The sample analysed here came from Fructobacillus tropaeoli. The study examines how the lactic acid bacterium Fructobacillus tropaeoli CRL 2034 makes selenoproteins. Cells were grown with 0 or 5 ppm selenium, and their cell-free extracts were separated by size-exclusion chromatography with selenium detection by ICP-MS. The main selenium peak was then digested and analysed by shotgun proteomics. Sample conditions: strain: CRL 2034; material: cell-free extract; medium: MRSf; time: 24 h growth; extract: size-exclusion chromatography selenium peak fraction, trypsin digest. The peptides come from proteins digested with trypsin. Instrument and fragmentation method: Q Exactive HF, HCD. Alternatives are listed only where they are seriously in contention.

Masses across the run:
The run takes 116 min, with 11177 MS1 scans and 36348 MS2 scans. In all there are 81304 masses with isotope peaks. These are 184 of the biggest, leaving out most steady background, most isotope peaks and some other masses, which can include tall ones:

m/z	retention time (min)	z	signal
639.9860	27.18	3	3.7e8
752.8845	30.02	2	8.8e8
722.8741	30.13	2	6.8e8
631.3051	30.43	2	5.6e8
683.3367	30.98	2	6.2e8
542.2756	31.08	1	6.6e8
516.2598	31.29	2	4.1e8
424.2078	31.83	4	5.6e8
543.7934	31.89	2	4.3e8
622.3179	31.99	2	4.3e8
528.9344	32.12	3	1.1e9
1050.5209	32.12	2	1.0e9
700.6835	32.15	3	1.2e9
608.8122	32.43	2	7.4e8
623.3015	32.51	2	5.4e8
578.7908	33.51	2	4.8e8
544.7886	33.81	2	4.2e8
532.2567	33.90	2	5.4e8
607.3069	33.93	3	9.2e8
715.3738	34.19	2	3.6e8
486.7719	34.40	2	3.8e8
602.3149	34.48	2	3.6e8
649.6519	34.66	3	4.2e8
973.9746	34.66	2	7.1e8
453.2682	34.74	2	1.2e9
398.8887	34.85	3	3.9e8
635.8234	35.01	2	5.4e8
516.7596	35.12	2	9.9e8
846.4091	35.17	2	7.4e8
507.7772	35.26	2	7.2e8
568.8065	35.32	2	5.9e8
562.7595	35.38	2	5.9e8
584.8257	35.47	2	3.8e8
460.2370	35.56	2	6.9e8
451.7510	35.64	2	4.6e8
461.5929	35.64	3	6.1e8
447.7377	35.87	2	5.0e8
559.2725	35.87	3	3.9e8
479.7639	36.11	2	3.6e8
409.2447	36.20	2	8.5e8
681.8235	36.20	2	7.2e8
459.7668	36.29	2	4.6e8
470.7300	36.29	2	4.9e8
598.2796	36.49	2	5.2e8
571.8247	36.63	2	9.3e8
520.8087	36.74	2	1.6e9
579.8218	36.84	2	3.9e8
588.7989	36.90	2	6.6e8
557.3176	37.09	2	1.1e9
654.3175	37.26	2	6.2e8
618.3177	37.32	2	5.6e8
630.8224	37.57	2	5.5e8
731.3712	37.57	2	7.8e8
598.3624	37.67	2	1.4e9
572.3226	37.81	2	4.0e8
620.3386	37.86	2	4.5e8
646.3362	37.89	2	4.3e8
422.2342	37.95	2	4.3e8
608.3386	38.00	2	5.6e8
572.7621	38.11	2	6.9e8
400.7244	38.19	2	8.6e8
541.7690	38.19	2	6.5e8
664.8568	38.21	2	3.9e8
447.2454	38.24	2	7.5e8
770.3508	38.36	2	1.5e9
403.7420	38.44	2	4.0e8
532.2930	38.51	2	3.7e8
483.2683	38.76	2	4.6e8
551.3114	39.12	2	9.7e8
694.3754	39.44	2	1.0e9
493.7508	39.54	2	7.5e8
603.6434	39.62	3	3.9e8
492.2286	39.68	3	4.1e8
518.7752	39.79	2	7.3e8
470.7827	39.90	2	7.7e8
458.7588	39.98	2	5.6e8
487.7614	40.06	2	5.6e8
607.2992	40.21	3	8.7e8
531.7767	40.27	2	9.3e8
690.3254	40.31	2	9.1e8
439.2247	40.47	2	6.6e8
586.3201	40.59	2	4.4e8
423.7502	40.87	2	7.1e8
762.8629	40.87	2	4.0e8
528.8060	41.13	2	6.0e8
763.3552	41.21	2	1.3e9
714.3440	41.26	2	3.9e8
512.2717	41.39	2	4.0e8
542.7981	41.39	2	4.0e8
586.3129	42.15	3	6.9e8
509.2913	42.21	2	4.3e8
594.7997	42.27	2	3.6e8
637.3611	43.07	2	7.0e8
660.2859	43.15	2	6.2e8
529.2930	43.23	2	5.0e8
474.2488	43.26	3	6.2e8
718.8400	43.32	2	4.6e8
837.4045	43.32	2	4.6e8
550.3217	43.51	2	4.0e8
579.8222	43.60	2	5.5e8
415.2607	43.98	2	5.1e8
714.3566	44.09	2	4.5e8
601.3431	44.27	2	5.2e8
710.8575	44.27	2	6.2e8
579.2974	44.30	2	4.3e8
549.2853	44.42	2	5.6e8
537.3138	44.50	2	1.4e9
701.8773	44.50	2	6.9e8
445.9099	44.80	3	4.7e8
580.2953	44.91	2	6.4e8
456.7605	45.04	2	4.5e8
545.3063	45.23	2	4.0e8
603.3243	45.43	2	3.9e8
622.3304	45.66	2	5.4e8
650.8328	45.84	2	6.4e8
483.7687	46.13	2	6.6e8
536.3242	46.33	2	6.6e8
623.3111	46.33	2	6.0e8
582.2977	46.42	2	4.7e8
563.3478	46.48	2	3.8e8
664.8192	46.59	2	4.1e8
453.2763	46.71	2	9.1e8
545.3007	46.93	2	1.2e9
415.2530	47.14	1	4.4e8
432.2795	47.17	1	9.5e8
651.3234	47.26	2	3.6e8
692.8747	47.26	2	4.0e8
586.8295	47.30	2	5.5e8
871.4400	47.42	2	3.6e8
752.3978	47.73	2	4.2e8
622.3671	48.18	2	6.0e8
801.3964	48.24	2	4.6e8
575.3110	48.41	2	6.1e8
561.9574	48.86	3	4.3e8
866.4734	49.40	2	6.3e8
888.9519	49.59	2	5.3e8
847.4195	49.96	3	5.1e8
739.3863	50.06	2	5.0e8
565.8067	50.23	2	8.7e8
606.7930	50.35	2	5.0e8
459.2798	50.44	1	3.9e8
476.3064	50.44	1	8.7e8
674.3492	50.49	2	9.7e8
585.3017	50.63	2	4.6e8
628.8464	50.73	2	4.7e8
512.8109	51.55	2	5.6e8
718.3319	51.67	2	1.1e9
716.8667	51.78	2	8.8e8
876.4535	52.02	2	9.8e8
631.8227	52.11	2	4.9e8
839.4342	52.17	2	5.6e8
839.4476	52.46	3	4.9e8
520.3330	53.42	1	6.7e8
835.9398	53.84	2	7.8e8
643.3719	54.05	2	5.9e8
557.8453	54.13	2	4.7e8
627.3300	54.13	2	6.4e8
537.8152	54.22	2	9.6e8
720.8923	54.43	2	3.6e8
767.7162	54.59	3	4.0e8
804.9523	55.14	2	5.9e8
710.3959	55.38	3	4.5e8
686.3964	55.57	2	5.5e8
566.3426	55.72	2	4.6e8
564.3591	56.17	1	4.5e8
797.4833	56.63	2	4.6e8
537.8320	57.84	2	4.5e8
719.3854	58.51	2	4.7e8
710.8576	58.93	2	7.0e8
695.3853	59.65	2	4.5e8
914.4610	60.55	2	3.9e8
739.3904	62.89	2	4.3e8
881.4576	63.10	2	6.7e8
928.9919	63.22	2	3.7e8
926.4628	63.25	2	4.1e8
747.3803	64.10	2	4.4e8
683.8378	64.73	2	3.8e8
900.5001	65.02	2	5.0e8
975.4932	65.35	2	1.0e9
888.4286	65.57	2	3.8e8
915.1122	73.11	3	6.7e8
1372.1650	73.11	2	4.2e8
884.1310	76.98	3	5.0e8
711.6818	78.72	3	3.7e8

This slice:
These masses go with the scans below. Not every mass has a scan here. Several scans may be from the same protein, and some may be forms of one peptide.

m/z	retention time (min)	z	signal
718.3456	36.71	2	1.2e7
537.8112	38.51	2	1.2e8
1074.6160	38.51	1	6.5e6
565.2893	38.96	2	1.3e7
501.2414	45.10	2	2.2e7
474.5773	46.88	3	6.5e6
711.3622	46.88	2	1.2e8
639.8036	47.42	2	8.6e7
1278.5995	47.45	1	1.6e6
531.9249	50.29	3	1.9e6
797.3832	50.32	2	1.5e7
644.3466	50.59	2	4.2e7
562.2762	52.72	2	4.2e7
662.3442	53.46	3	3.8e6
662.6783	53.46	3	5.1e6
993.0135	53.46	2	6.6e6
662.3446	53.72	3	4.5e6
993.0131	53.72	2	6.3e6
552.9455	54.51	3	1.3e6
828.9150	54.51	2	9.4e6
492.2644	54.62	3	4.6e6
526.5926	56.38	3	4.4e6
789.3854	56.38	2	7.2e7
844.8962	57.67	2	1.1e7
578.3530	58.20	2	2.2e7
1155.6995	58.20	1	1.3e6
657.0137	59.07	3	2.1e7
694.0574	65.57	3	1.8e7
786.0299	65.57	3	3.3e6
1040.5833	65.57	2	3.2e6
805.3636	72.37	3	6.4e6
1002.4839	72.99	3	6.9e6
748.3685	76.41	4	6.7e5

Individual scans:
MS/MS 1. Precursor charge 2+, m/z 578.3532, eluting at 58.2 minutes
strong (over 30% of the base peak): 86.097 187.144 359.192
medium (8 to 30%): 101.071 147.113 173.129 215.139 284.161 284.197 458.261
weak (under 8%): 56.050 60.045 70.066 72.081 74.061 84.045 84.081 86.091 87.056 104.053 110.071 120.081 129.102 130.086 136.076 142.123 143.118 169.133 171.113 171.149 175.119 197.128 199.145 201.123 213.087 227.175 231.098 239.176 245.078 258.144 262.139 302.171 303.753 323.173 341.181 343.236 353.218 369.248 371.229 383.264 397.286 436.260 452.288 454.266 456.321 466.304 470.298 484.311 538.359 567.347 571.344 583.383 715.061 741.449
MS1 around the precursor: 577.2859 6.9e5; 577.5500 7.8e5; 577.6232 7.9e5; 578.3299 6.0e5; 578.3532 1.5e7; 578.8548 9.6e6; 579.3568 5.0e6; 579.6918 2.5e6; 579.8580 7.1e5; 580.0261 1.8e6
Best hit: TLSLGLIVPDK
How sure: 99%
From: Ribonucleoside-diphosphate reductase (FTRO_0060910, A0A3F3H4H7)
Matched peaks: y1+ +K = 147.113; y2+ +D = 262.139; y3+ +P = 359.192; y4+ +V = 458.261; y5+ +I = 571.344; y7+ +GL = 741.449; y7++ = 371.229; b2+ +TL = 215.139; b3+ +S = 302.171; y1-H2O+ = 129.102; y1-NH3+ = 130.086; y3-H2O+ = 341.181; b2-H2O+ = 197.128; b3-H2O+ = 284.161; b5-H2O+ = 454.266; b6-H2O+ = 567.347; a1+ = 74.061; a2+ = 187.144; int(LG-CO) = 143.118; int(LG) = 171.113; int(LS-CO) = 173.129; int(LS) = 201.123; int(PD) = 213.087; int(LI) = 227.175; int(SLG) = 258.144; int(LGL) = 284.197; int(GLIV) = 383.264; imm S = 60.045; imm P = 70.066; imm V = 72.081; imm K-NH3 = 84.081; imm L/I = 86.097

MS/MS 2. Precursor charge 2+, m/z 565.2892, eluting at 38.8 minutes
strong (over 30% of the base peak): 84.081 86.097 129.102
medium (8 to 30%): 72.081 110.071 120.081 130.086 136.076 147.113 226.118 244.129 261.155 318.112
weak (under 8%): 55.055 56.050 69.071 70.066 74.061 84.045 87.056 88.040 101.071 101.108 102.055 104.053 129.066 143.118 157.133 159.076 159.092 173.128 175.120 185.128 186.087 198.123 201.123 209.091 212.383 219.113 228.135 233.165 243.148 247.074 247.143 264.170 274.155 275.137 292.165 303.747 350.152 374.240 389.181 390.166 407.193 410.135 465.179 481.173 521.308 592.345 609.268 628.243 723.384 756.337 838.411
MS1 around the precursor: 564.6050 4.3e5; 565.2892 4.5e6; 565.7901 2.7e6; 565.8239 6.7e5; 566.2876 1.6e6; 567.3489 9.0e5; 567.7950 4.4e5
Best hit: KYDMAFINK
How sure: 99%
From: Ribonucleoside-diphosphate reductase (FTRO_0060910, A0A3F3H4H7)
Matched peaks: y1+ +K = 147.113; y2+ +N = 261.155; y3+ +I = 374.240; y4+ +F = 521.308; y5+ +A = 592.345; y6+ +M = 723.384; y7+ +D = 838.411; b2+ +KY = 292.165; b3+ +D = 407.193; b5+ +MA = 609.268; b6+ +F = 756.337; y1-H2O+ = 129.102; y1-NH3+ = 130.086; y2-NH3+ = 244.129; b2-H2O+ = 274.155; b2-NH3+ = 275.137; b3-H2O+ = 389.181; b3-NH3+ = 390.166; a1+ = 101.108; a2+ = 264.170; int(DMA) = 318.112; int(MAF) = 350.152; int(YDM) = 410.135; int(DMAF) = 465.179; int(YDMA) = 481.173; imm K-NH3 = 84.081; imm L/I = 86.097; imm N = 87.056; imm D = 88.040; imm M = 104.053; imm F = 120.081; imm Y = 136.076

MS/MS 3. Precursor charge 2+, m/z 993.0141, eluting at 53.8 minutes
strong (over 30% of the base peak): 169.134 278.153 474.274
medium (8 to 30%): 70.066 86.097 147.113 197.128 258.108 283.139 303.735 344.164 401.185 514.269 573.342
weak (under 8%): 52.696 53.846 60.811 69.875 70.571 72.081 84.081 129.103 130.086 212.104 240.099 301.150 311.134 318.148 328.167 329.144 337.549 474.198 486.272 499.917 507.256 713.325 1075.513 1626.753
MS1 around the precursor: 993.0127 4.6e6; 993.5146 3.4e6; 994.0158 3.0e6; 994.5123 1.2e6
Best hit: EAGAPVM(+15.99)GIANSAGGIVPVMK
How sure: 90%
From: Ribonucleoside-diphosphate reductase (FTRO_0060910, A0A3F3H4H7)
Matched peaks: y1+ +K = 147.113; y2+ +M = 278.153; y4+ +PV = 474.274; y5+ +V = 573.342; b3+ +EAG = 258.108; b4+ +A = 329.144; y1-H2O+ = 129.103; y1-NH3+ = 130.086; b3-H2O+ = 240.099; b4-H2O+ = 311.134; b6-H2O+ = 507.256; a4+ = 301.150; int(PV-CO) = 169.134; int(PV) = 197.128; int(M(+15.99)GI) = 318.148; int(PVM) = 328.167; int(PVM(+15.99)) = 344.164; int(PVM(+15.99)G) = 401.185; int(PVM(+15.99)GI) = 514.269; imm P = 70.066; imm V = 72.081; imm K-NH3 = 84.081; imm L/I = 86.097

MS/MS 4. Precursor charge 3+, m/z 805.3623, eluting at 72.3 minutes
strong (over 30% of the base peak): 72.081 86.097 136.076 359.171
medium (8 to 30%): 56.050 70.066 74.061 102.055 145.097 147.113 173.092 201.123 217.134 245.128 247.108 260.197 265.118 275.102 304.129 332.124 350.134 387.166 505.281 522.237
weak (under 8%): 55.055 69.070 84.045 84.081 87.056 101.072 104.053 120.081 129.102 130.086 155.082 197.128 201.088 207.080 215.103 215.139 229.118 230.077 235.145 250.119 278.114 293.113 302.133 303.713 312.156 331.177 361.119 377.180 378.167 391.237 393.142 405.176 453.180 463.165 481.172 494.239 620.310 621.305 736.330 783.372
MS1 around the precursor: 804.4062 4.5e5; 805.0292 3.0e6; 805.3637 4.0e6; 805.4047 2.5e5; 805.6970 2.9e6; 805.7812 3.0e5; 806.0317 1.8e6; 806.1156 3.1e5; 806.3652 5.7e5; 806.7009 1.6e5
Best hit: EYGMPFNYVDITAEYDNMLK at M+1
How sure: 85%
Competing matches: other, 15%
From: Ribonucleoside-diphosphate reductase (FTRO_0060910, A0A3F3H4H7)
Matched peaks: y1+ +K = 147.113; y1++ = 74.061; y2+ +L = 260.197; y3+ +M = 391.237; y4+ +N = 505.281; y5+ +D = 620.310; y6+ +Y = 783.372; b2+ +EY = 293.113; b3+ +G = 350.134; b4+ +M = 481.172; y1-H2O+ = 129.102; y1-NH3+ = 130.086; b2-H2O+ = 275.102; b3-H2O+ = 332.124; b4-H2O+ = 463.165; a1+ = 102.055; a2+ = 265.118; a4+ = 453.180; int(TA-CO) = 145.097; int(TA-H2O) = 155.082; int(TA) = 173.092; int(IT-H2O) = 197.128; int(AE) = 201.088; int(DI-CO) = 201.123; int(VD) = 215.103; int(IT) = 215.139; int(PF-CO) = 217.134; int(DI) = 229.118; int(DN) = 230.077; int(PF) = 245.128; int(NY-CO) = 250.119; int(NY) = 278.114; int(TAE) = 302.133; int(PFN) = 359.171; int(DNM) = 361.119; int(NYV) = 377.180; int(YVD) = 378.167; int(YDN) = 393.142; int(PFNY) = 522.237; int(PFNYV) = 621.305; int(PFNYVD) = 736.330; imm P = 70.066; imm V = 72.081; imm E-H2O = 84.045; imm K-NH3 = 84.081; imm L/I = 86.097; imm N = 87.056; imm M = 104.053; imm F = 120.081; imm Y = 136.076

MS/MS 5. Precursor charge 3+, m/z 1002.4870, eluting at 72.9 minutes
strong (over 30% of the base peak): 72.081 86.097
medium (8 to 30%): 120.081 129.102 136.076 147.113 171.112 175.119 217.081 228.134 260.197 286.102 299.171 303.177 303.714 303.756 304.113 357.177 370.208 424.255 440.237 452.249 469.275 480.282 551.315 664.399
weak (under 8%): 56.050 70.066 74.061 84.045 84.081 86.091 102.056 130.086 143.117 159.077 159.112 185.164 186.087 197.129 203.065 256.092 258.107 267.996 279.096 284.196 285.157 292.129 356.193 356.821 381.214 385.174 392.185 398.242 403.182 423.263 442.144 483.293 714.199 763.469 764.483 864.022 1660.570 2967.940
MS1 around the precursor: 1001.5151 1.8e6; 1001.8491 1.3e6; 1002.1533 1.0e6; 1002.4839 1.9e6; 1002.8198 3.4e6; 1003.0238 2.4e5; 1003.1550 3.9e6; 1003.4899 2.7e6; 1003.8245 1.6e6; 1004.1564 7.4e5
Best hit: VALNALFYANGDENLAM(+15.99)ALANEMIHQR
How sure: 70%
Competing matches: VALNALFYANGDENLAMALANEM(+15.99)IHQR, 15%; other, 15%
From: Ribonucleoside-diphosphate reductase (FTRO_0060910, A0A3F3H4H7)
Matched peaks, assuming the first: y1+ +R = 175.119; y2+ +Q = 303.177; y3+ +H = 440.237; b2+ +VA = 171.112; b3+ +L = 284.196; b4+ +N = 398.242; b5+ +A = 469.275; b4-NH3+ = 381.214; b5-NH3+ = 452.249; a2+ = 143.117; int(NA) = 186.087; int(LN) = 228.134; int(ALN) = 299.171; int(ENL) = 357.177; int(ALNA) = 370.208; imm V = 72.081; imm E-H2O = 84.045; imm L/I = 86.097; imm E = 102.056; imm F = 120.081; imm Y = 136.076

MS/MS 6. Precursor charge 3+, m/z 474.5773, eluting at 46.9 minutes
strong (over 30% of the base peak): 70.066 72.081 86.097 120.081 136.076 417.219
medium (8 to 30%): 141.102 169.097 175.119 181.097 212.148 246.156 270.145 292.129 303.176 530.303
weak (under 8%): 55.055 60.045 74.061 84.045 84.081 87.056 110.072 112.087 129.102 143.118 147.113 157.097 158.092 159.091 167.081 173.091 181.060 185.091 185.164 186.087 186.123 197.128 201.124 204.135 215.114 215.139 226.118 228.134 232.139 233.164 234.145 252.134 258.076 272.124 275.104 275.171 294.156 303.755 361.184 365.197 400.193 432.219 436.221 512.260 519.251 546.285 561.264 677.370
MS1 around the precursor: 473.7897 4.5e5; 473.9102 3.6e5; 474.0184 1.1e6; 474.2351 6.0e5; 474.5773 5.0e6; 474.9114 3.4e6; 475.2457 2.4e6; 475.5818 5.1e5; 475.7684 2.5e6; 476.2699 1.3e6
Best hit: YQPATPSFLNAGR
How sure: 99%
From: Ribonucleoside-diphosphate reductase (FTRO_0060910, A0A3F3H4H7)
Matched peaks: y1+ +R = 175.119; y2+ +G = 232.139; y3+ +A = 303.176; y4+ +N = 417.219; y5+ +L = 530.303; y6+ +F = 677.370; b2+ +YQ = 292.129; b5+ +PAT = 561.264; y1-NH3+ = 158.092; y2-NH3+ = 215.114; y4-NH3+ = 400.193; b2-NH3+ = 275.104; a3+ = 361.184; int(PA-CO) = 141.102; int(PS-CO) = 157.097; int(PS-H2O) = 167.081; int(PA) = 169.097; int(AT) = 173.091; int(PS) = 185.091; int(NA) = 186.087; int(QP) = 226.118; int(LN) = 228.134; int(PAT-H2O) = 252.134; int(PAT) = 270.145; imm S = 60.045; imm P = 70.066; imm T = 74.061; imm Q-NH3 = 84.045; imm L/I = 86.097; imm N = 87.056; imm R-NH3 = 112.087; imm F = 120.081; imm Y = 136.076

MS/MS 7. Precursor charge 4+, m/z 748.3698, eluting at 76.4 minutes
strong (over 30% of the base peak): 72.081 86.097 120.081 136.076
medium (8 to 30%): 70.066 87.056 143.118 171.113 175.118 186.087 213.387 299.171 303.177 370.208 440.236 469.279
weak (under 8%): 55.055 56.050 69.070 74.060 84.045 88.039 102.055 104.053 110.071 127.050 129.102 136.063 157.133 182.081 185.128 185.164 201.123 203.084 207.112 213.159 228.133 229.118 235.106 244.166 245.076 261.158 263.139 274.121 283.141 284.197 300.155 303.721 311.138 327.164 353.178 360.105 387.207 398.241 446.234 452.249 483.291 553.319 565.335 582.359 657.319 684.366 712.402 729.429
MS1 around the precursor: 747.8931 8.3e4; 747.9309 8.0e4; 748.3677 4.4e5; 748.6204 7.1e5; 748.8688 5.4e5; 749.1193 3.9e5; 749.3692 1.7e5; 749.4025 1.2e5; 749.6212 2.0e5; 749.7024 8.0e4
Best hit: VALNALFYAN(+0.98)GDENLAMALANEMIHQR
How sure: 65%
Competing matches: VALNALFYANGDEN(+0.98)LAMALANEMIHQR, 10%; VALNALFYANGDENLAMALANEMIHQR at M+1, 5%; other, 20%
From: Ribonucleoside-diphosphate reductase (FTRO_0060910, A0A3F3H4H7)
Matched peaks, assuming the first: y1+ +R = 175.118; y2+ +Q = 303.177; y3+ +H = 440.236; y4+ +I = 553.319; y5+ +M = 684.366; y11++ = 657.319; b2+ +VA = 171.113; b3+ +L = 284.197; b4+ +N = 398.241; b5+ +A = 469.279; b6+ +L = 582.359; b7+ +F = 729.429; b5-NH3+ = 452.249; b6-NH3+ = 565.335; b7-NH3+ = 712.402; a2+ = 143.118; int(AL-CO) = 157.133; int(AL) = 185.128; int(NA) = 186.087; int(AM) = 203.084; int(YA-CO) = 207.112; int(LN) = 228.133; int(YA) = 235.106; int(DE) = 245.076; int(LF) = 261.158; int(AMA) = 274.121; int(FY-CO) = 283.141; int(ALN) = 299.171; int(FY) = 311.138; int(ALNA) = 370.208; int(LAMA) = 387.207; imm V = 72.081; imm E-H2O = 84.045; imm L/I = 86.097; imm N = 87.056; imm D = 88.039; imm E = 102.055; imm M = 104.053; imm H = 110.071; imm F = 120.081; imm Y = 136.076

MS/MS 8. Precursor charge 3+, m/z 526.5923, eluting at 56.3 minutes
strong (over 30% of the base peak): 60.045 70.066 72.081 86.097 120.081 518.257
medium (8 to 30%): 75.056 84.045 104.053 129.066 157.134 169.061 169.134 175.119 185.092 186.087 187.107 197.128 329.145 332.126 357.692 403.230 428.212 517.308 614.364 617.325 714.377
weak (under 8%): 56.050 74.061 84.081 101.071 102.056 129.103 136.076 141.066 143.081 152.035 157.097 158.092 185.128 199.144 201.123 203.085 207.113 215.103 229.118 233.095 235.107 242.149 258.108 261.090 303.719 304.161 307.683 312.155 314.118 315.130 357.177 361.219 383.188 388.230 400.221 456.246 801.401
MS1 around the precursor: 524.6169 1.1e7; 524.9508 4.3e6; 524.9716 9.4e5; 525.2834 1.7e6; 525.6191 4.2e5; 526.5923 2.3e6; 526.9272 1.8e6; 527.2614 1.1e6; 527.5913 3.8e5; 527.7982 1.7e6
Best hit: GQEMALFSPVDVER
How sure: 99%
From: Ribonucleoside-diphosphate reductase (FTRO_0060910, A0A3F3H4H7)
Matched peaks: y1+ +R = 175.119; y2+ +E = 304.161; y3+ +V = 403.230; y4+ +D = 518.257; y5+ +V = 617.325; y6+ +P = 714.377; y6++ = 357.692; b2+ +GQ = 186.087; b3+ +E = 315.130; b2-NH3+ = 169.061; a2+ = 158.092; int(SP-CO) = 157.097; int(AL-CO) = 157.134; int(PV-CO) = 169.134; int(SP) = 185.092; int(AL) = 185.128; int(VD-CO) = 187.107; int(PV) = 197.128; int(VE-CO) = 201.123; int(MA) = 203.085; int(FS-CO) = 207.113; int(VD) = 215.103; int(VE) = 229.118; int(EM-CO) = 233.095; int(FS) = 235.107; int(QE) = 258.108; int(EM) = 261.090; int(PVD) = 312.155; int(EMA-H2O) = 314.118; int(EMA) = 332.126; imm S = 60.045; imm P = 70.066; imm V = 72.081; imm E-H2O = 84.045; imm L/I = 86.097; imm Q = 101.071; imm E = 102.056; imm M = 104.053; imm F = 120.081

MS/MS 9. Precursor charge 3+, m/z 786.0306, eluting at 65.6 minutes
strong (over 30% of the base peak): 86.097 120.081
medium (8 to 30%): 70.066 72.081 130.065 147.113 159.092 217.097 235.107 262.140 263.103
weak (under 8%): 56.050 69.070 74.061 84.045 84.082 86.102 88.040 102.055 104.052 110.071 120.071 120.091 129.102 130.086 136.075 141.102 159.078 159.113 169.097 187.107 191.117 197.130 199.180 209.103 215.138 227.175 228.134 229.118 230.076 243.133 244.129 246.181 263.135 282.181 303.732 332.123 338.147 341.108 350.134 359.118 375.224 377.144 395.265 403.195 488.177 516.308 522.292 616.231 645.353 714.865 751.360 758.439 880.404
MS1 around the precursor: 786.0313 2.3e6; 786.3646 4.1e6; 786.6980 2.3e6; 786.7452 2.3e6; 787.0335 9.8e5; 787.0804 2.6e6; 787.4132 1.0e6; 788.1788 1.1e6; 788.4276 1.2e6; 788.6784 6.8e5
Best hit: FDSVEAHYDWLIENDFLDK
How sure: 90%
From: Ribonucleoside-diphosphate reductase (FTRO_0060910, A0A3F3H4H7)
Matched peaks: y1+ +K = 147.113; y1++ = 74.061; y2+ +D = 262.140; y3+ +L = 375.224; y4+ +F = 522.292; y6+ +ND = 751.360; y7+ +E = 880.404; b2+ +FD = 263.103; b3+ +S = 350.134; y1-H2O+ = 129.102; y1-NH3+ = 130.086; y2-H2O+ = 244.129; b3-H2O+ = 332.123; a2+ = 235.107; int(SV-CO) = 159.113; int(SV-H2O) = 169.097; int(SV) = 187.107; int(LI-CO) = 199.180; int(AH) = 209.103; int(IE-CO) = 215.138; int(LI) = 227.175; int(VE) = 229.118; int(ND) = 230.076; int(IE) = 243.133; int(EAH) = 338.147; int(END-H2O) = 341.108; int(END) = 359.118; int(NDF) = 377.144; imm V = 72.081; imm E-H2O = 84.045; imm K-NH3 = 84.082; imm L/I = 86.097; imm D = 88.040; imm E = 102.055; imm H = 110.071; imm F = 120.081; imm Y = 136.075; imm W = 159.092

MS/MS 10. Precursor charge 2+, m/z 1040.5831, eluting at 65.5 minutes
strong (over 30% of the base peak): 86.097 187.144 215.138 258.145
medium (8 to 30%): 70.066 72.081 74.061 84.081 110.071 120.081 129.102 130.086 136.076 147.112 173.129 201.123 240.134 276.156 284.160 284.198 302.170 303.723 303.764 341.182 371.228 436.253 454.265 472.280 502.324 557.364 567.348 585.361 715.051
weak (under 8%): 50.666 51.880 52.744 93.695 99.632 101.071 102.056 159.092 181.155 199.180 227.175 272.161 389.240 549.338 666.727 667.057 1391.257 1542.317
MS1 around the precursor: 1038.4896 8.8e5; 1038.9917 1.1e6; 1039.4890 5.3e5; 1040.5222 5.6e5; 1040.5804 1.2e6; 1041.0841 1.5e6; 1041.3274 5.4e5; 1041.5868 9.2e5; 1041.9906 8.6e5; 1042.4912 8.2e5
Against scan 1, the neutral mass is about 924.46 Da heavier. The peaks in common include that scan's b2+, b3+ and y1+.
Best hit: TLSLGLIVPDKYYDLIEK
How sure: 90%
From: Ribonucleoside-diphosphate reductase (FTRO_0060910, A0A3F3H4H7)
Matched peaks: y1+ +K = 147.112; y2+ +E = 276.156; y3+ +I = 389.240; y4+ +L = 502.324; b2+ +TL = 215.138; b3+ +S = 302.170; b5+ +LG = 472.280; b6+ +L = 585.361; y1-H2O+ = 129.102; y1-NH3+ = 130.086; y2-H2O+ = 258.145; y3-H2O+ = 371.228; b3-H2O+ = 284.160; b5-H2O+ = 454.265; b6-H2O+ = 567.348; a1+ = 74.061; a2+ = 187.144; a6+ = 557.364; int(LS-CO) = 173.129; int(LI-CO) = 199.180; int(LS) = 201.123; int(LI) = 227.175; int(LGL) = 284.198; int(PDK) = 341.182; imm P = 70.066; imm V = 72.081; imm K-NH3 = 84.081; imm L/I = 86.097; imm E = 102.056; imm Y = 136.076

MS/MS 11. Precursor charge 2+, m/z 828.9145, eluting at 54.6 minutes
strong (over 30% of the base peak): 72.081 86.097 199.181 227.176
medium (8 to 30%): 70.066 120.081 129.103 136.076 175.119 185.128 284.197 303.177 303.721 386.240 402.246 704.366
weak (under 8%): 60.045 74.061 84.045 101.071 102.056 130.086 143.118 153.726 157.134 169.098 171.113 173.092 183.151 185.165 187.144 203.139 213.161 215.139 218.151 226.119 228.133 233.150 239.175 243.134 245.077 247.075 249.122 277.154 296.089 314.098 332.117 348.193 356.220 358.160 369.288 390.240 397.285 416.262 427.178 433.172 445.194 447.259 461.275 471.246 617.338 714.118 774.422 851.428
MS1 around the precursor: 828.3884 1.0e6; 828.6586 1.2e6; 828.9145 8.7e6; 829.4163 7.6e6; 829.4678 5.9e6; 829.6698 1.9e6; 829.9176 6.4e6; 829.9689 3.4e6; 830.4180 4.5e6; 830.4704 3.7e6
Best hit: LLEDSFTFSSQVGAR
How sure: 99%
From: Ribonucleoside-diphosphate reductase (FTRO_0060910, A0A3F3H4H7)
Matched peaks: y1+ +R = 175.119; y3+ +GA = 303.177; y4+ +V = 402.246; y6+ +SQ = 617.338; y7+ +S = 704.366; y8+ +F = 851.428; b2+ +LL = 227.176; b3+ +E = 356.220; b4+ +D = 471.246; a2+ = 199.181; int(LE-CO) = 215.139; int(QV) = 228.133; int(LE) = 243.134; int(ED) = 245.077; int(FT) = 249.122; int(LED) = 358.160; int(LEDS) = 445.194; imm S = 60.045; imm V = 72.081; imm T = 74.061; imm E-H2O = 84.045; imm L/I = 86.097; imm Q = 101.071; imm E = 102.056; imm F = 120.081

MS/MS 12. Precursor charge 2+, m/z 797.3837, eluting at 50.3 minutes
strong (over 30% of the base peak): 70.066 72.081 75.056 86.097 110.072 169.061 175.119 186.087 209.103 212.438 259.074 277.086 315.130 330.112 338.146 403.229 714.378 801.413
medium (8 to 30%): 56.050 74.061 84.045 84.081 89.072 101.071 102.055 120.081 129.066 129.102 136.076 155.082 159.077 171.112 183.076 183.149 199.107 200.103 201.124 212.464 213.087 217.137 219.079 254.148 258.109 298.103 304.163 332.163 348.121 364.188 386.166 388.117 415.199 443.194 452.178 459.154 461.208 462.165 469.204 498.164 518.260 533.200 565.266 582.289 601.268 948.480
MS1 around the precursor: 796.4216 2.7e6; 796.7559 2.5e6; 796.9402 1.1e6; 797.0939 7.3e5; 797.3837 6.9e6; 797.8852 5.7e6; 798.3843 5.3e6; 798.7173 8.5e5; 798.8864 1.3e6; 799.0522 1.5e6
Against scan 8, this peptide measures about 16.00 Da heavier. Shared peaks include scan 8's b2+, b3+, y1+, y2+, y3+, y4+ and y6+.
Best hit: GQEM(+15.99)ALFSPVDVER
How sure: 99%
From: Ribonucleoside-diphosphate reductase (FTRO_0060910, A0A3F3H4H7)
Matched peaks: y1+ +R = 175.119; y2+ +E = 304.163; y3+ +V = 403.229; y4+ +D = 518.260; y6+ +PV = 714.378; y7+ +S = 801.413; y8+ +F = 948.480; b2+ +GQ = 186.087; b3+ +E = 315.130; b4+ +M(+15.99) = 462.165; b5+ +A = 533.200; b2-NH3+ = 169.061; b3-NH3+ = 298.103; b5-CH4SO+ = 469.204; b6-CH4SO+ = 582.289; int(M(+15.99)A) = 219.079; int(QE) = 258.109; int(EM(+15.99)-H2O) = 259.074; int(EM(+15.99)) = 277.086; int(EM(+15.99)A-H2O) = 330.112; int(M(+15.99)AL) = 332.163; int(EM(+15.99)A) = 348.121; int(EM(+15.99)AL) = 461.208; imm P = 70.066; imm V = 72.081; imm E-H2O = 84.045; imm L/I = 86.097; imm Q = 101.071; imm E = 102.055; imm F = 120.081

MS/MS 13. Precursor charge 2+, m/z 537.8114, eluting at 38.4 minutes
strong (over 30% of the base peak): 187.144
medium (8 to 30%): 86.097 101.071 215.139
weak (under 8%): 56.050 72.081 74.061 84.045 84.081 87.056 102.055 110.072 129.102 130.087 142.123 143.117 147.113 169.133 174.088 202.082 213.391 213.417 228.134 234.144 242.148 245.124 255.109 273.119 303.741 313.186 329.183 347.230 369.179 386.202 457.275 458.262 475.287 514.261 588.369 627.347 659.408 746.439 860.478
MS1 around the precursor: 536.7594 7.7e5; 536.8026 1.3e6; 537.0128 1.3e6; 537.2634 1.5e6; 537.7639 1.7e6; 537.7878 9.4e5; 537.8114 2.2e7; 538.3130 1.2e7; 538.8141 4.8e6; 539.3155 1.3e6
Best hit: TINSALQLSK
How sure: 99%
From: Ribonucleoside-diphosphate reductase (FTRO_0060910, A0A3F3H4H7)
Matched peaks: y1+ +K = 147.113; y2+ +S = 234.144; y3+ +L = 347.230; y4+ +Q = 475.287; y5+ +L = 588.369; y6+ +A = 659.408; y7+ +S = 746.439; y8+ +N = 860.478; b2+ +TI = 215.139; b3+ +N = 329.183; y1-H2O+ = 129.102; y1-NH3+ = 130.087; y4-H2O+ = 457.275; y4-NH3+ = 458.262; a1+ = 74.061; a2+ = 187.144; int(NS-CO) = 174.088; int(NS) = 202.082; int(IN) = 228.134; int(LQ) = 242.148; int(NSA-H2O) = 255.109; int(NSA) = 273.119; int(ALQ) = 313.186; int(INSA) = 386.202; imm Q-NH3 = 84.045; imm K-NH3 = 84.081; imm L/I = 86.097; imm N = 87.056; imm Q = 101.071

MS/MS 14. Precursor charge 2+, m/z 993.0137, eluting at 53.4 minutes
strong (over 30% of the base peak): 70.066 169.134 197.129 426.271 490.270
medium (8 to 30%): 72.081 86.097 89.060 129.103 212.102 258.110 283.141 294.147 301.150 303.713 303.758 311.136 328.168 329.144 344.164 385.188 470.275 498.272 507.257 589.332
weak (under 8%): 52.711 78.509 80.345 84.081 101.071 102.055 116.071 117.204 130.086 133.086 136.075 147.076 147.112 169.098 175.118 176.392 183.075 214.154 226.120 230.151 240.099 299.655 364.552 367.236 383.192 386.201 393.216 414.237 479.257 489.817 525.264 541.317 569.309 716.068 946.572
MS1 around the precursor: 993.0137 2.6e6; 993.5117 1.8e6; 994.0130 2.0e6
The same precursor as scan 3 and at about the same time. A modification may sit on another residue here, which would move the fragments between the two sites. The peaks in common include scan 3's b3+, b4+ and y1+.
Best hit: EAGAPVMGIANSAGGIVPVM(+15.99)K
How sure: 90%
From: Ribonucleoside-diphosphate reductase (FTRO_0060910, A0A3F3H4H7)
Matched peaks: y1+ +K = 147.112; y2+ +M(+15.99) = 294.147; y3+ +V = 393.216; y4+ +P = 490.270; y5+ +V = 589.332; b3+ +EAG = 258.110; b4+ +A = 329.144; b6+ +PV = 525.264; y1-H2O+ = 129.103; y1-NH3+ = 130.086; y2-CH4SO+ = 230.151; y4-CH4SO+ = 426.271; y10-NH3++ = 479.257; b2-H2O+ = 183.075; b3-H2O+ = 240.099; b4-H2O+ = 311.136; b6-H2O+ = 507.257; a1+ = 102.055; a4+ = 301.150; int(AP) = 169.098; int(PV-CO) = 169.134; int(PV) = 197.129; int(GAP) = 226.120; int(PVM) = 328.168; int(PVM(+15.99)) = 344.164; int(GIVP) = 367.236; int(PVMG) = 385.188; int(IANS) = 386.201; int(PVMGI) = 498.272; int(PVMGIA) = 569.309; imm P = 70.066; imm V = 72.081; imm K-NH3 = 84.081; imm L/I = 86.097

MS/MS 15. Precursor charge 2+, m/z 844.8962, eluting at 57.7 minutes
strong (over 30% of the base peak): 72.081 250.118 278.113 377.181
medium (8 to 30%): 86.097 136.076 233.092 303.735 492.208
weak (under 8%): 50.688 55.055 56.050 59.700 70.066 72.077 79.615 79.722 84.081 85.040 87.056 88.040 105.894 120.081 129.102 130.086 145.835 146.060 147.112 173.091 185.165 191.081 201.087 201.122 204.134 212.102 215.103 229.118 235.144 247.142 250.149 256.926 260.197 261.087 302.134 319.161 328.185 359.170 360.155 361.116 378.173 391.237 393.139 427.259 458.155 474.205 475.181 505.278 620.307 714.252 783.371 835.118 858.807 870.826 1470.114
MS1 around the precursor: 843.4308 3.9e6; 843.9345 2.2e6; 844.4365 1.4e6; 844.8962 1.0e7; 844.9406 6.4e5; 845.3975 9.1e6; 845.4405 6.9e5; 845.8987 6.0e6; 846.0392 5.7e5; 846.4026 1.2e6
Best hit: NYVDITAEYDNMLK
How sure: 99%
From: Ribonucleoside-diphosphate reductase (FTRO_0060910, A0A3F3H4H7)
Matched peaks: y1+ +K = 147.112; y2+ +L = 260.197; y3+ +M = 391.237; y4+ +N = 505.278; y5+ +D = 620.307; y6+ +Y = 783.371; b2+ +NY = 278.113; b3+ +V = 377.181; b4+ +D = 492.208; y1-H2O+ = 129.102; y1-NH3+ = 130.086; b2-NH3+ = 261.087; b3-H2O+ = 359.170; b3-NH3+ = 360.155; b4-NH3+ = 475.181; a1+ = 87.056; a2+ = 250.118; int(TA) = 173.091; int(AE) = 201.087; int(DI-CO) = 201.122; int(VD) = 215.103; int(DI) = 229.118; int(TAE) = 302.134; int(VDI) = 328.185; int(DNM) = 361.116; int(YDN) = 393.139; int(DNML) = 474.205; imm V = 72.081; imm K-NH3 = 84.081; imm L/I = 86.097; imm D = 88.040; imm Y = 136.076

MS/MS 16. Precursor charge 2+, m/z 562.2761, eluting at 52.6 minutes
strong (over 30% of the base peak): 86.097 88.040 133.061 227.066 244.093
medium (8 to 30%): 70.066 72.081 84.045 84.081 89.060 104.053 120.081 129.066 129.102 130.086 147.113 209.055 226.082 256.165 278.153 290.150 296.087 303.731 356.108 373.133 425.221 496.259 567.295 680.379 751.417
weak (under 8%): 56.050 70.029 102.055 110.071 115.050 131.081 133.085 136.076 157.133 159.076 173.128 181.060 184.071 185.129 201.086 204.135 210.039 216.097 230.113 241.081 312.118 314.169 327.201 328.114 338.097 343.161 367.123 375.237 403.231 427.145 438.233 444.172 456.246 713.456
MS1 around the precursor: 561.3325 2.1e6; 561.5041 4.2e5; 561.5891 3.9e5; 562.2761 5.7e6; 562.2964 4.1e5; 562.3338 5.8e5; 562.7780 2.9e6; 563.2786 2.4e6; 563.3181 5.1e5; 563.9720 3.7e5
Best hit: DQEALAAFMK
How sure: 99%
From: Ribonucleoside-diphosphate reductase (FTRO_0060910, A0A3F3H4H7)
Matched peaks: y1+ +K = 147.113; y2+ +M = 278.153; y3+ +F = 425.221; y4+ +A = 496.259; y5+ +A = 567.295; y6+ +L = 680.379; y7+ +A = 751.417; b2+ +DQ = 244.093; b3+ +E = 373.133; b4+ +A = 444.172; y1-H2O+ = 129.102; y1-NH3+ = 130.086; b2-H2O+ = 226.082; b2-NH3+ = 227.066; b3-NH3+ = 356.108; b4-NH3+ = 427.145; a1+ = 88.040; a2+ = 216.097; int(AL-CO) = 157.133; int(AL) = 185.129; int(EA) = 201.086; int(ALA) = 256.165; int(AAF) = 290.150; int(EAL) = 314.169; int(ALAA) = 327.201; int(LAAF) = 403.231; imm E-H2O = 84.045; imm K-NH3 = 84.081; imm L/I = 86.097; imm E = 102.055; imm M = 104.053; imm F = 120.081

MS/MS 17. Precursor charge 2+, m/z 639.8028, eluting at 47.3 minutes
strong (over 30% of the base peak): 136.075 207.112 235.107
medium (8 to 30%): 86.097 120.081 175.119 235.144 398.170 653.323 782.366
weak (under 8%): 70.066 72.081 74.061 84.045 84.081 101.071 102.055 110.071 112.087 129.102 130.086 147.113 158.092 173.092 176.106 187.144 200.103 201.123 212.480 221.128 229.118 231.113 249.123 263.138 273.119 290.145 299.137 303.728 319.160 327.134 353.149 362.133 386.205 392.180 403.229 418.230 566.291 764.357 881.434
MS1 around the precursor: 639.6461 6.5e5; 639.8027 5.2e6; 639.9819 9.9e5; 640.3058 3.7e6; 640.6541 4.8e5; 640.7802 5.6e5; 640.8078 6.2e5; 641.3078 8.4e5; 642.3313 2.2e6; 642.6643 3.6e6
Best hit: AYYVESYLDR
How sure: 99%
From: Ribonucleoside-diphosphate reductase (FTRO_0060910, A0A3F3H4H7)
Matched peaks: y1+ +R = 175.119; y2+ +D = 290.145; y3+ +L = 403.229; y4+ +Y = 566.291; y5+ +S = 653.323; y6+ +E = 782.366; y7+ +V = 881.434; b2+ +AY = 235.107; b3+ +Y = 398.170; y1-NH3+ = 158.092; y2-NH3+ = 273.119; y3-NH3+ = 386.205; y6-H2O+ = 764.357; a2+ = 207.112; int(VE-CO) = 201.123; int(VE) = 229.118; int(YV-CO) = 235.144; int(YV) = 263.138; int(YY-CO) = 299.137; int(YY) = 327.134; int(YVE) = 392.180; imm V = 72.081; imm E-H2O = 84.045; imm L/I = 86.097; imm E = 102.055; imm R-NH3 = 112.087; imm Y = 136.075

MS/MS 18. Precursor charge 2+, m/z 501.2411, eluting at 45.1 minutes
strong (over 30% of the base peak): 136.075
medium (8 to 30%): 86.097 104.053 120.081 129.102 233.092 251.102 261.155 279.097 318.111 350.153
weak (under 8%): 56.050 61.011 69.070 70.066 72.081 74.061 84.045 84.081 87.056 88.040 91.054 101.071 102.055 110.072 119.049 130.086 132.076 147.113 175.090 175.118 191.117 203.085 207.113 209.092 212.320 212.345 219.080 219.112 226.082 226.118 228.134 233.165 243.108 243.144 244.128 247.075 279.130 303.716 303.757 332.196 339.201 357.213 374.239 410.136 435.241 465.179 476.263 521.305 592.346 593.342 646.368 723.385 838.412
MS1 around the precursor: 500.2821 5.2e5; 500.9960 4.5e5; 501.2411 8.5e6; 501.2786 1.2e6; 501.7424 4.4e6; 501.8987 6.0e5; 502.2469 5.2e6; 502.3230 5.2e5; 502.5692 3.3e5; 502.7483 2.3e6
Against scan 2, the neutral mass is about 128.10 Da lighter. Shared peaks include scan 2's y1+, y2+, y3+, y4+, y5+, y6+ and y7+. Shifted by that mass: that scan's b3+ to 279.097 (b2+ here).
Best hit: YDMAFINK
How sure: 99%
From: Ribonucleoside-diphosphate reductase (FTRO_0060910, A0A3F3H4H7)
Matched peaks: y1+ +K = 147.113; y2+ +N = 261.155; y3+ +I = 374.239; y4+ +F = 521.305; y5+ +A = 592.346; y6+ +M = 723.385; y7+ +D = 838.412; b2+ +YD = 279.097; b3+ +M = 410.136; y1-H2O+ = 129.102; y1-NH3+ = 130.086; y2-H2O+ = 243.144; y2-NH3+ = 244.128; y3-NH3+ = 357.213; a2+ = 251.102; int(MA-CO) = 175.090; int(AF-CO) = 191.117; int(MA) = 203.085; int(DM-CO) = 219.080; int(AF) = 219.112; int(IN) = 228.134; int(DM) = 247.075; int(DMA) = 318.111; int(AFI) = 332.196; int(MAF) = 350.153; int(DMAF) = 465.179; imm K-NH3 = 84.081; imm L/I = 86.097; imm N = 87.056; imm D = 88.040; imm M = 104.053; imm F = 120.081; imm Y = 136.075

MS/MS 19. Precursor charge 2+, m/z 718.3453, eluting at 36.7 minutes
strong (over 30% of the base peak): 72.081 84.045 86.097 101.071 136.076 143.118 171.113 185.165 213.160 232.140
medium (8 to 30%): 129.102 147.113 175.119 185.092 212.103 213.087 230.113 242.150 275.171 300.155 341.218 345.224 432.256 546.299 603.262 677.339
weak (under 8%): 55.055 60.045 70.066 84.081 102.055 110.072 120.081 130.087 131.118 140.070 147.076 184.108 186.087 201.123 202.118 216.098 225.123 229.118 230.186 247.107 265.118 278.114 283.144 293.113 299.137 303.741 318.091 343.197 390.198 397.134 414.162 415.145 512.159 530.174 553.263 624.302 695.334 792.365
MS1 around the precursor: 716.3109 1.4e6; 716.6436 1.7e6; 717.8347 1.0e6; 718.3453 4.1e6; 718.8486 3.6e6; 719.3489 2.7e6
Best hit: VLQTSDDMNSIGR
How sure: 99%
From: Ribonucleoside-diphosphate reductase (FTRO_0060910, A0A3F3H4H7)
Matched peaks: y1+ +R = 175.119; y2+ +G = 232.140; y3+ +I = 345.224; y4+ +S = 432.256; y5+ +N = 546.299; y6+ +M = 677.339; y7+ +D = 792.365; b2+ +VL = 213.160; b3+ +Q = 341.218; y11-H2O++ = 603.262; a2+ = 185.165; int(IG-CO) = 143.118; int(IG) = 171.113; int(SI) = 201.123; int(QT-CO) = 202.118; int(QT-H2O) = 212.103; int(QT) = 230.113; int(LQ) = 242.150; int(SDD) = 318.091; int(LQT) = 343.197; imm S = 60.045; imm V = 72.081; imm Q-NH3 = 84.045; imm L/I = 86.097; imm Q = 101.071

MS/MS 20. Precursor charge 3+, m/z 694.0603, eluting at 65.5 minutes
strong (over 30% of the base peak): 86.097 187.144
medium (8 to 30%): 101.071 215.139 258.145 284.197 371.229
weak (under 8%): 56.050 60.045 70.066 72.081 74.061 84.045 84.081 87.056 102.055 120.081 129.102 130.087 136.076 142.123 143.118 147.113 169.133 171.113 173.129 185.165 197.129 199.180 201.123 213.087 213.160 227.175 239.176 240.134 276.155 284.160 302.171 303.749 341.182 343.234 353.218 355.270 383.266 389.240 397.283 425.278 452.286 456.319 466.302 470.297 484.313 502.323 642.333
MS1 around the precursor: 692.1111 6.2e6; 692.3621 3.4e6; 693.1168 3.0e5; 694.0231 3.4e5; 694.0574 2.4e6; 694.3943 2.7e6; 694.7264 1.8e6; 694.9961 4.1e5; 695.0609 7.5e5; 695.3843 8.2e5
The same neutral mass as scan 10, in a different charge state and at about the same time. Recurring here: that scan's b2+, b3+, y1+, y2+, y3+ and y4+.
Best hit: TLSLGLIVPDKYYDLIEK
How sure: 90%
From: Ribonucleoside-diphosphate reductase (FTRO_0060910, A0A3F3H4H7)
Matched peaks: y1+ +K = 147.113; y1++ = 74.061; y2+ +E = 276.155; y3+ +I = 389.240; y4+ +L = 502.323; y10++ = 642.333; b2+ +TL = 215.139; b3+ +S = 302.171; y1-H2O+ = 129.102; y1-NH3+ = 130.087; y2-H2O+ = 258.145; y3-H2O+ = 371.229; y4-H2O+ = 484.313; b2-H2O+ = 197.129; b3-H2O+ = 284.160; a2+ = 187.144; int(LG-CO) = 143.118; int(LG) = 171.113; int(LS-CO) = 173.129; int(IV-CO) = 185.165; int(LI-CO) = 199.180; int(LS) = 201.123; int(PD) = 213.087; int(IV) = 213.160; int(LI) = 227.175; int(LGL) = 284.197; int(PDK) = 341.182; int(GLIV) = 383.266; int(LGLI) = 397.283; imm S = 60.045; imm P = 70.066; imm V = 72.081; imm E-H2O = 84.045; imm K-NH3 = 84.081; imm L/I = 86.097; imm E = 102.055; imm Y = 136.076

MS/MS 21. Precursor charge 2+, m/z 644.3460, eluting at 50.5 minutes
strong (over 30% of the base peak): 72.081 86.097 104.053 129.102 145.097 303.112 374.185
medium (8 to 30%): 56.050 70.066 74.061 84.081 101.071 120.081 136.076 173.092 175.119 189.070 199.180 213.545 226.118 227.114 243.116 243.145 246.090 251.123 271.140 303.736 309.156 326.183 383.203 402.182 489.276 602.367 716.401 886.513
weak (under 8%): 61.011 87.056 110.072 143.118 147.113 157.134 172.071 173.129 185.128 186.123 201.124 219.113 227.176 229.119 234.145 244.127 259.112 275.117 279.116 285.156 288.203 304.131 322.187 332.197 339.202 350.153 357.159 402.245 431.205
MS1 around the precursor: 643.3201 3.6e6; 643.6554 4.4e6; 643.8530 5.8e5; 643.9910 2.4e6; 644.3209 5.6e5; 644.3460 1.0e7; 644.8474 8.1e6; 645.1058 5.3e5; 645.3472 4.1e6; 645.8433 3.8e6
Best hit: MGGGVGINLSNLR
How sure: 99%
From: Ribonucleoside-diphosphate reductase (FTRO_0060910, A0A3F3H4H7)
Matched peaks: y1+ +R = 175.119; y2+ +L = 288.203; y3+ +N = 402.245; y4+ +S = 489.276; y5+ +L = 602.367; y6+ +N = 716.401; y8+ +GI = 886.513; b2+ +MG = 189.070; b3+ +G = 246.090; b4+ +G = 303.112; b5+ +V = 402.182; a4+ = 275.117; a5+ = 374.185; int(GGG) = 172.071; int(LS-CO) = 173.129; int(LS) = 201.124; int(GGGV) = 271.140; int(GIN) = 285.156; imm V = 72.081; imm L/I = 86.097; imm N = 87.056; imm M = 104.053

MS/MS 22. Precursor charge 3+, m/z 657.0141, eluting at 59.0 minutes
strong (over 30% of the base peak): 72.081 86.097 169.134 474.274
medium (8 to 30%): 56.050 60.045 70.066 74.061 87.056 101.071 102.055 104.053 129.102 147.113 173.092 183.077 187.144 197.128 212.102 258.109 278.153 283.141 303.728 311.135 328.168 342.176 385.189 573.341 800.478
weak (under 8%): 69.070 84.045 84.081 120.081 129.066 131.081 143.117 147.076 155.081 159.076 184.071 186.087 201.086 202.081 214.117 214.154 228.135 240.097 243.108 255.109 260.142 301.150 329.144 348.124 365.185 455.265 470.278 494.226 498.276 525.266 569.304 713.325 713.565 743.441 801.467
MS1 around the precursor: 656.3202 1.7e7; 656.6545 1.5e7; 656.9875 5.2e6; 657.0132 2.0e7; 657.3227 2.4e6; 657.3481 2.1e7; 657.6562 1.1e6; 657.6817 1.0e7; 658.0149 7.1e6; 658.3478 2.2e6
Against scan 14, this peptide measures about 15.99 Da lighter. Shared peaks include that scan's b3+, b4+, b6+ and y1+. Shifted by that mass: scan 14's y2+ to 278.153, y4+ to 474.274, y5+ to 573.341.
Best hit: EAGAPVMGIANSAGGIVPVMK
How sure: 99%
From: Ribonucleoside-diphosphate reductase (FTRO_0060910, A0A3F3H4H7)
Matched peaks: y1+ +K = 147.113; y1++ = 74.061; y2+ +M = 278.153; y4+ +PV = 474.274; y5+ +V = 573.341; y7+ +GI = 743.441; y8+ +G = 800.478; b2+ +EA = 201.086; b3+ +G = 258.109; b4+ +A = 329.144; b6+ +PV = 525.266; b8+ +MG = 713.325; y1-H2O+ = 129.102; y2-H2O+ = 260.142; b2-H2O+ = 183.077; b3-H2O+ = 240.097; b4-H2O+ = 311.135; a1+ = 102.055; a2+ = 173.092; a4+ = 301.150; int(AG-CO) = 101.071; int(AG) = 129.066; int(SA-CO) = 131.081; int(SA) = 159.076; int(PV-CO) = 169.134; int(NS-H2O) = 184.071; int(AN) = 186.087; int(PV) = 197.128; int(NS) = 202.081; int(GGI) = 228.135; int(PVM) = 328.168; int(PVMG) = 385.189; int(PVMGI) = 498.276; imm S = 60.045; imm P = 70.066; imm V = 72.081; imm E-H2O = 84.045; imm K-NH3 = 84.081; imm L/I = 86.097; imm N = 87.056; imm M = 104.053

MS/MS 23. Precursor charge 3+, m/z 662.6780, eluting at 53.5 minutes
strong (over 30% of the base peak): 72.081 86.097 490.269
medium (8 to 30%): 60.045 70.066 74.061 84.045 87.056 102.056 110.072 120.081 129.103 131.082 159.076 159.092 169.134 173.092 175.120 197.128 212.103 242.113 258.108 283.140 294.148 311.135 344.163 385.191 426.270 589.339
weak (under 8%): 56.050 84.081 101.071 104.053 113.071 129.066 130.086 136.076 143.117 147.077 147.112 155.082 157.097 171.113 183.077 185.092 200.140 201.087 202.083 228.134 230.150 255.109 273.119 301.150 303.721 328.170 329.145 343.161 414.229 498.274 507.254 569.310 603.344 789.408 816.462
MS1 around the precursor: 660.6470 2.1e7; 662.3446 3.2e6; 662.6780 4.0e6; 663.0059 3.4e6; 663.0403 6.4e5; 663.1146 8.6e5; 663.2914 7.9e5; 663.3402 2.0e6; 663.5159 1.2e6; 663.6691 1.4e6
Best hit: EAGAPVMGIANSAGGIVPVM(+15.99)K at M+1
How sure: 90%
From: Ribonucleoside-diphosphate reductase (FTRO_0060910, A0A3F3H4H7)
Matched peaks: y1+ +K = 147.112; y1++ = 74.061; y2+ +M(+15.99) = 294.148; y4+ +PV = 490.269; y5+ +V = 589.339; y8+ +GGI = 816.462; b2+ +EA = 201.087; b3+ +G = 258.108; b4+ +A = 329.145; y1-H2O+ = 129.103; y1-NH3+ = 130.086; y2-CH4SO+ = 230.150; y4-CH4SO+ = 426.270; b2-H2O+ = 183.077; b4-H2O+ = 311.135; b6-H2O+ = 507.254; a1+ = 102.056; a2+ = 173.092; a4+ = 301.150; int(AG-CO) = 101.071; int(AG) = 129.066; int(SA-CO) = 131.082; int(GI-CO) = 143.117; int(SA) = 159.076; int(PV-CO) = 169.134; int(GI) = 171.113; int(PV) = 197.128; int(NS) = 202.083; int(GGI) = 228.134; int(ANS-H2O) = 255.109; int(ANS) = 273.119; int(PVM) = 328.170; int(PVM(+15.99)) = 344.163; int(PVMG) = 385.191; int(PVMGI) = 498.274; int(PVMGIA) = 569.310; imm S = 60.045; imm P = 70.066; imm V = 72.081; imm E-H2O = 84.045; imm K-NH3 = 84.081; imm L/I = 86.097; imm N = 87.056; imm M = 104.053

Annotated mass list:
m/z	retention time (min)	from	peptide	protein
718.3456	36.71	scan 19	VLQTSDDMNSIGR	Ribonucleoside-diphosphate reductase (A0A3F3H4H7)
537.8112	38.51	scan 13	TINSALQLSK	Ribonucleoside-diphosphate reductase (A0A3F3H4H7)
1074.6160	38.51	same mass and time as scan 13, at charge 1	TINSALQLSK	Ribonucleoside-diphosphate reductase (A0A3F3H4H7)
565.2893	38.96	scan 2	KYDMAFINK	Ribonucleoside-diphosphate reductase (A0A3F3H4H7)
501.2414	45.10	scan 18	YDMAFINK	Ribonucleoside-diphosphate reductase (A0A3F3H4H7)
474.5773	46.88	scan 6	YQPATPSFLNAGR	Ribonucleoside-diphosphate reductase (A0A3F3H4H7)
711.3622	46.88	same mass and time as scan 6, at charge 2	YQPATPSFLNAGR	Ribonucleoside-diphosphate reductase (A0A3F3H4H7)
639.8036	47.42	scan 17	AYYVESYLDR	Ribonucleoside-diphosphate reductase (A0A3F3H4H7)
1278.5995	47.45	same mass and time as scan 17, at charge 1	AYYVESYLDR	Ribonucleoside-diphosphate reductase (A0A3F3H4H7)
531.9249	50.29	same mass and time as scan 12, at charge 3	GQEM(+15.99)ALFSPVDVER	Ribonucleoside-diphosphate reductase (A0A3F3H4H7)
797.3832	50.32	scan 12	GQEM(+15.99)ALFSPVDVER	Ribonucleoside-diphosphate reductase (A0A3F3H4H7)
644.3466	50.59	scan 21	MGGGVGINLSNLR	Ribonucleoside-diphosphate reductase (A0A3F3H4H7)
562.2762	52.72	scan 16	DQEALAAFMK	Ribonucleoside-diphosphate reductase (A0A3F3H4H7)
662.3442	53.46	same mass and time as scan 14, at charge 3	EAGAPVMGIANSAGGIVPVM(+15.99)K	Ribonucleoside-diphosphate reductase (A0A3F3H4H7)
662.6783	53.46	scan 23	EAGAPVMGIANSAGGIVPVM(+15.99)K at M+1	Ribonucleoside-diphosphate reductase (A0A3F3H4H7)
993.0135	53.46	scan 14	EAGAPVMGIANSAGGIVPVM(+15.99)K	Ribonucleoside-diphosphate reductase (A0A3F3H4H7)
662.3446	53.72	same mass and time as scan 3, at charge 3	EAGAPVM(+15.99)GIANSAGGIVPVMK	Ribonucleoside-diphosphate reductase (A0A3F3H4H7)
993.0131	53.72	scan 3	EAGAPVM(+15.99)GIANSAGGIVPVMK	Ribonucleoside-diphosphate reductase (A0A3F3H4H7)
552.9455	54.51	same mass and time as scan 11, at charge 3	LLEDSFTFSSQVGAR	Ribonucleoside-diphosphate reductase (A0A3F3H4H7)
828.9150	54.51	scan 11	LLEDSFTFSSQVGAR	Ribonucleoside-diphosphate reductase (A0A3F3H4H7)
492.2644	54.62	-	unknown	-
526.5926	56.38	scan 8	GQEMALFSPVDVER	Ribonucleoside-diphosphate reductase (A0A3F3H4H7)
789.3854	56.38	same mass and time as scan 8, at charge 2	GQEMALFSPVDVER	Ribonucleoside-diphosphate reductase (A0A3F3H4H7)
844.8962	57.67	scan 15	NYVDITAEYDNMLK	Ribonucleoside-diphosphate reductase (A0A3F3H4H7)
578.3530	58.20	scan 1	TLSLGLIVPDK	Ribonucleoside-diphosphate reductase (A0A3F3H4H7)
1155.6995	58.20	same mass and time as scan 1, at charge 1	TLSLGLIVPDK	Ribonucleoside-diphosphate reductase (A0A3F3H4H7)
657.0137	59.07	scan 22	EAGAPVMGIANSAGGIVPVMK	Ribonucleoside-diphosphate reductase (A0A3F3H4H7)
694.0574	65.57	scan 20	TLSLGLIVPDKYYDLIEK	Ribonucleoside-diphosphate reductase (A0A3F3H4H7)
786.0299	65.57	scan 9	FDSVEAHYDWLIENDFLDK	Ribonucleoside-diphosphate reductase (A0A3F3H4H7)
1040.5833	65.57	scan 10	TLSLGLIVPDKYYDLIEK	Ribonucleoside-diphosphate reductase (A0A3F3H4H7)
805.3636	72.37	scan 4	EYGMPFNYVDITAEYDNMLK at M+1	Ribonucleoside-diphosphate reductase (A0A3F3H4H7)
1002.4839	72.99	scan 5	VALNALFYANGDENLAM(+15.99)ALANEMIHQR (site uncertain)	Ribonucleoside-diphosphate reductase (A0A3F3H4H7)
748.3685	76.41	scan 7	VALNALFYAN(+0.98)GDENLAMALANEMIHQR (uncertain)	Ribonucleoside-diphosphate reductase (A0A3F3H4H7)

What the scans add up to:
- Scans 1, 2, 3, 4, 5, 6, 7, 8, 9, 10, 11, 12, 13, 14, 15, 16, 17, 18, 19, 20, 21, 22 and 23: 17 peptides of Ribonucleoside-diphosphate reductase (FTRO_0060910, A0A3F3H4H7). These scans cover residues 33-42, 52-70, 75-83, 116-165, 176-247 and 281-332 of its 723 residues.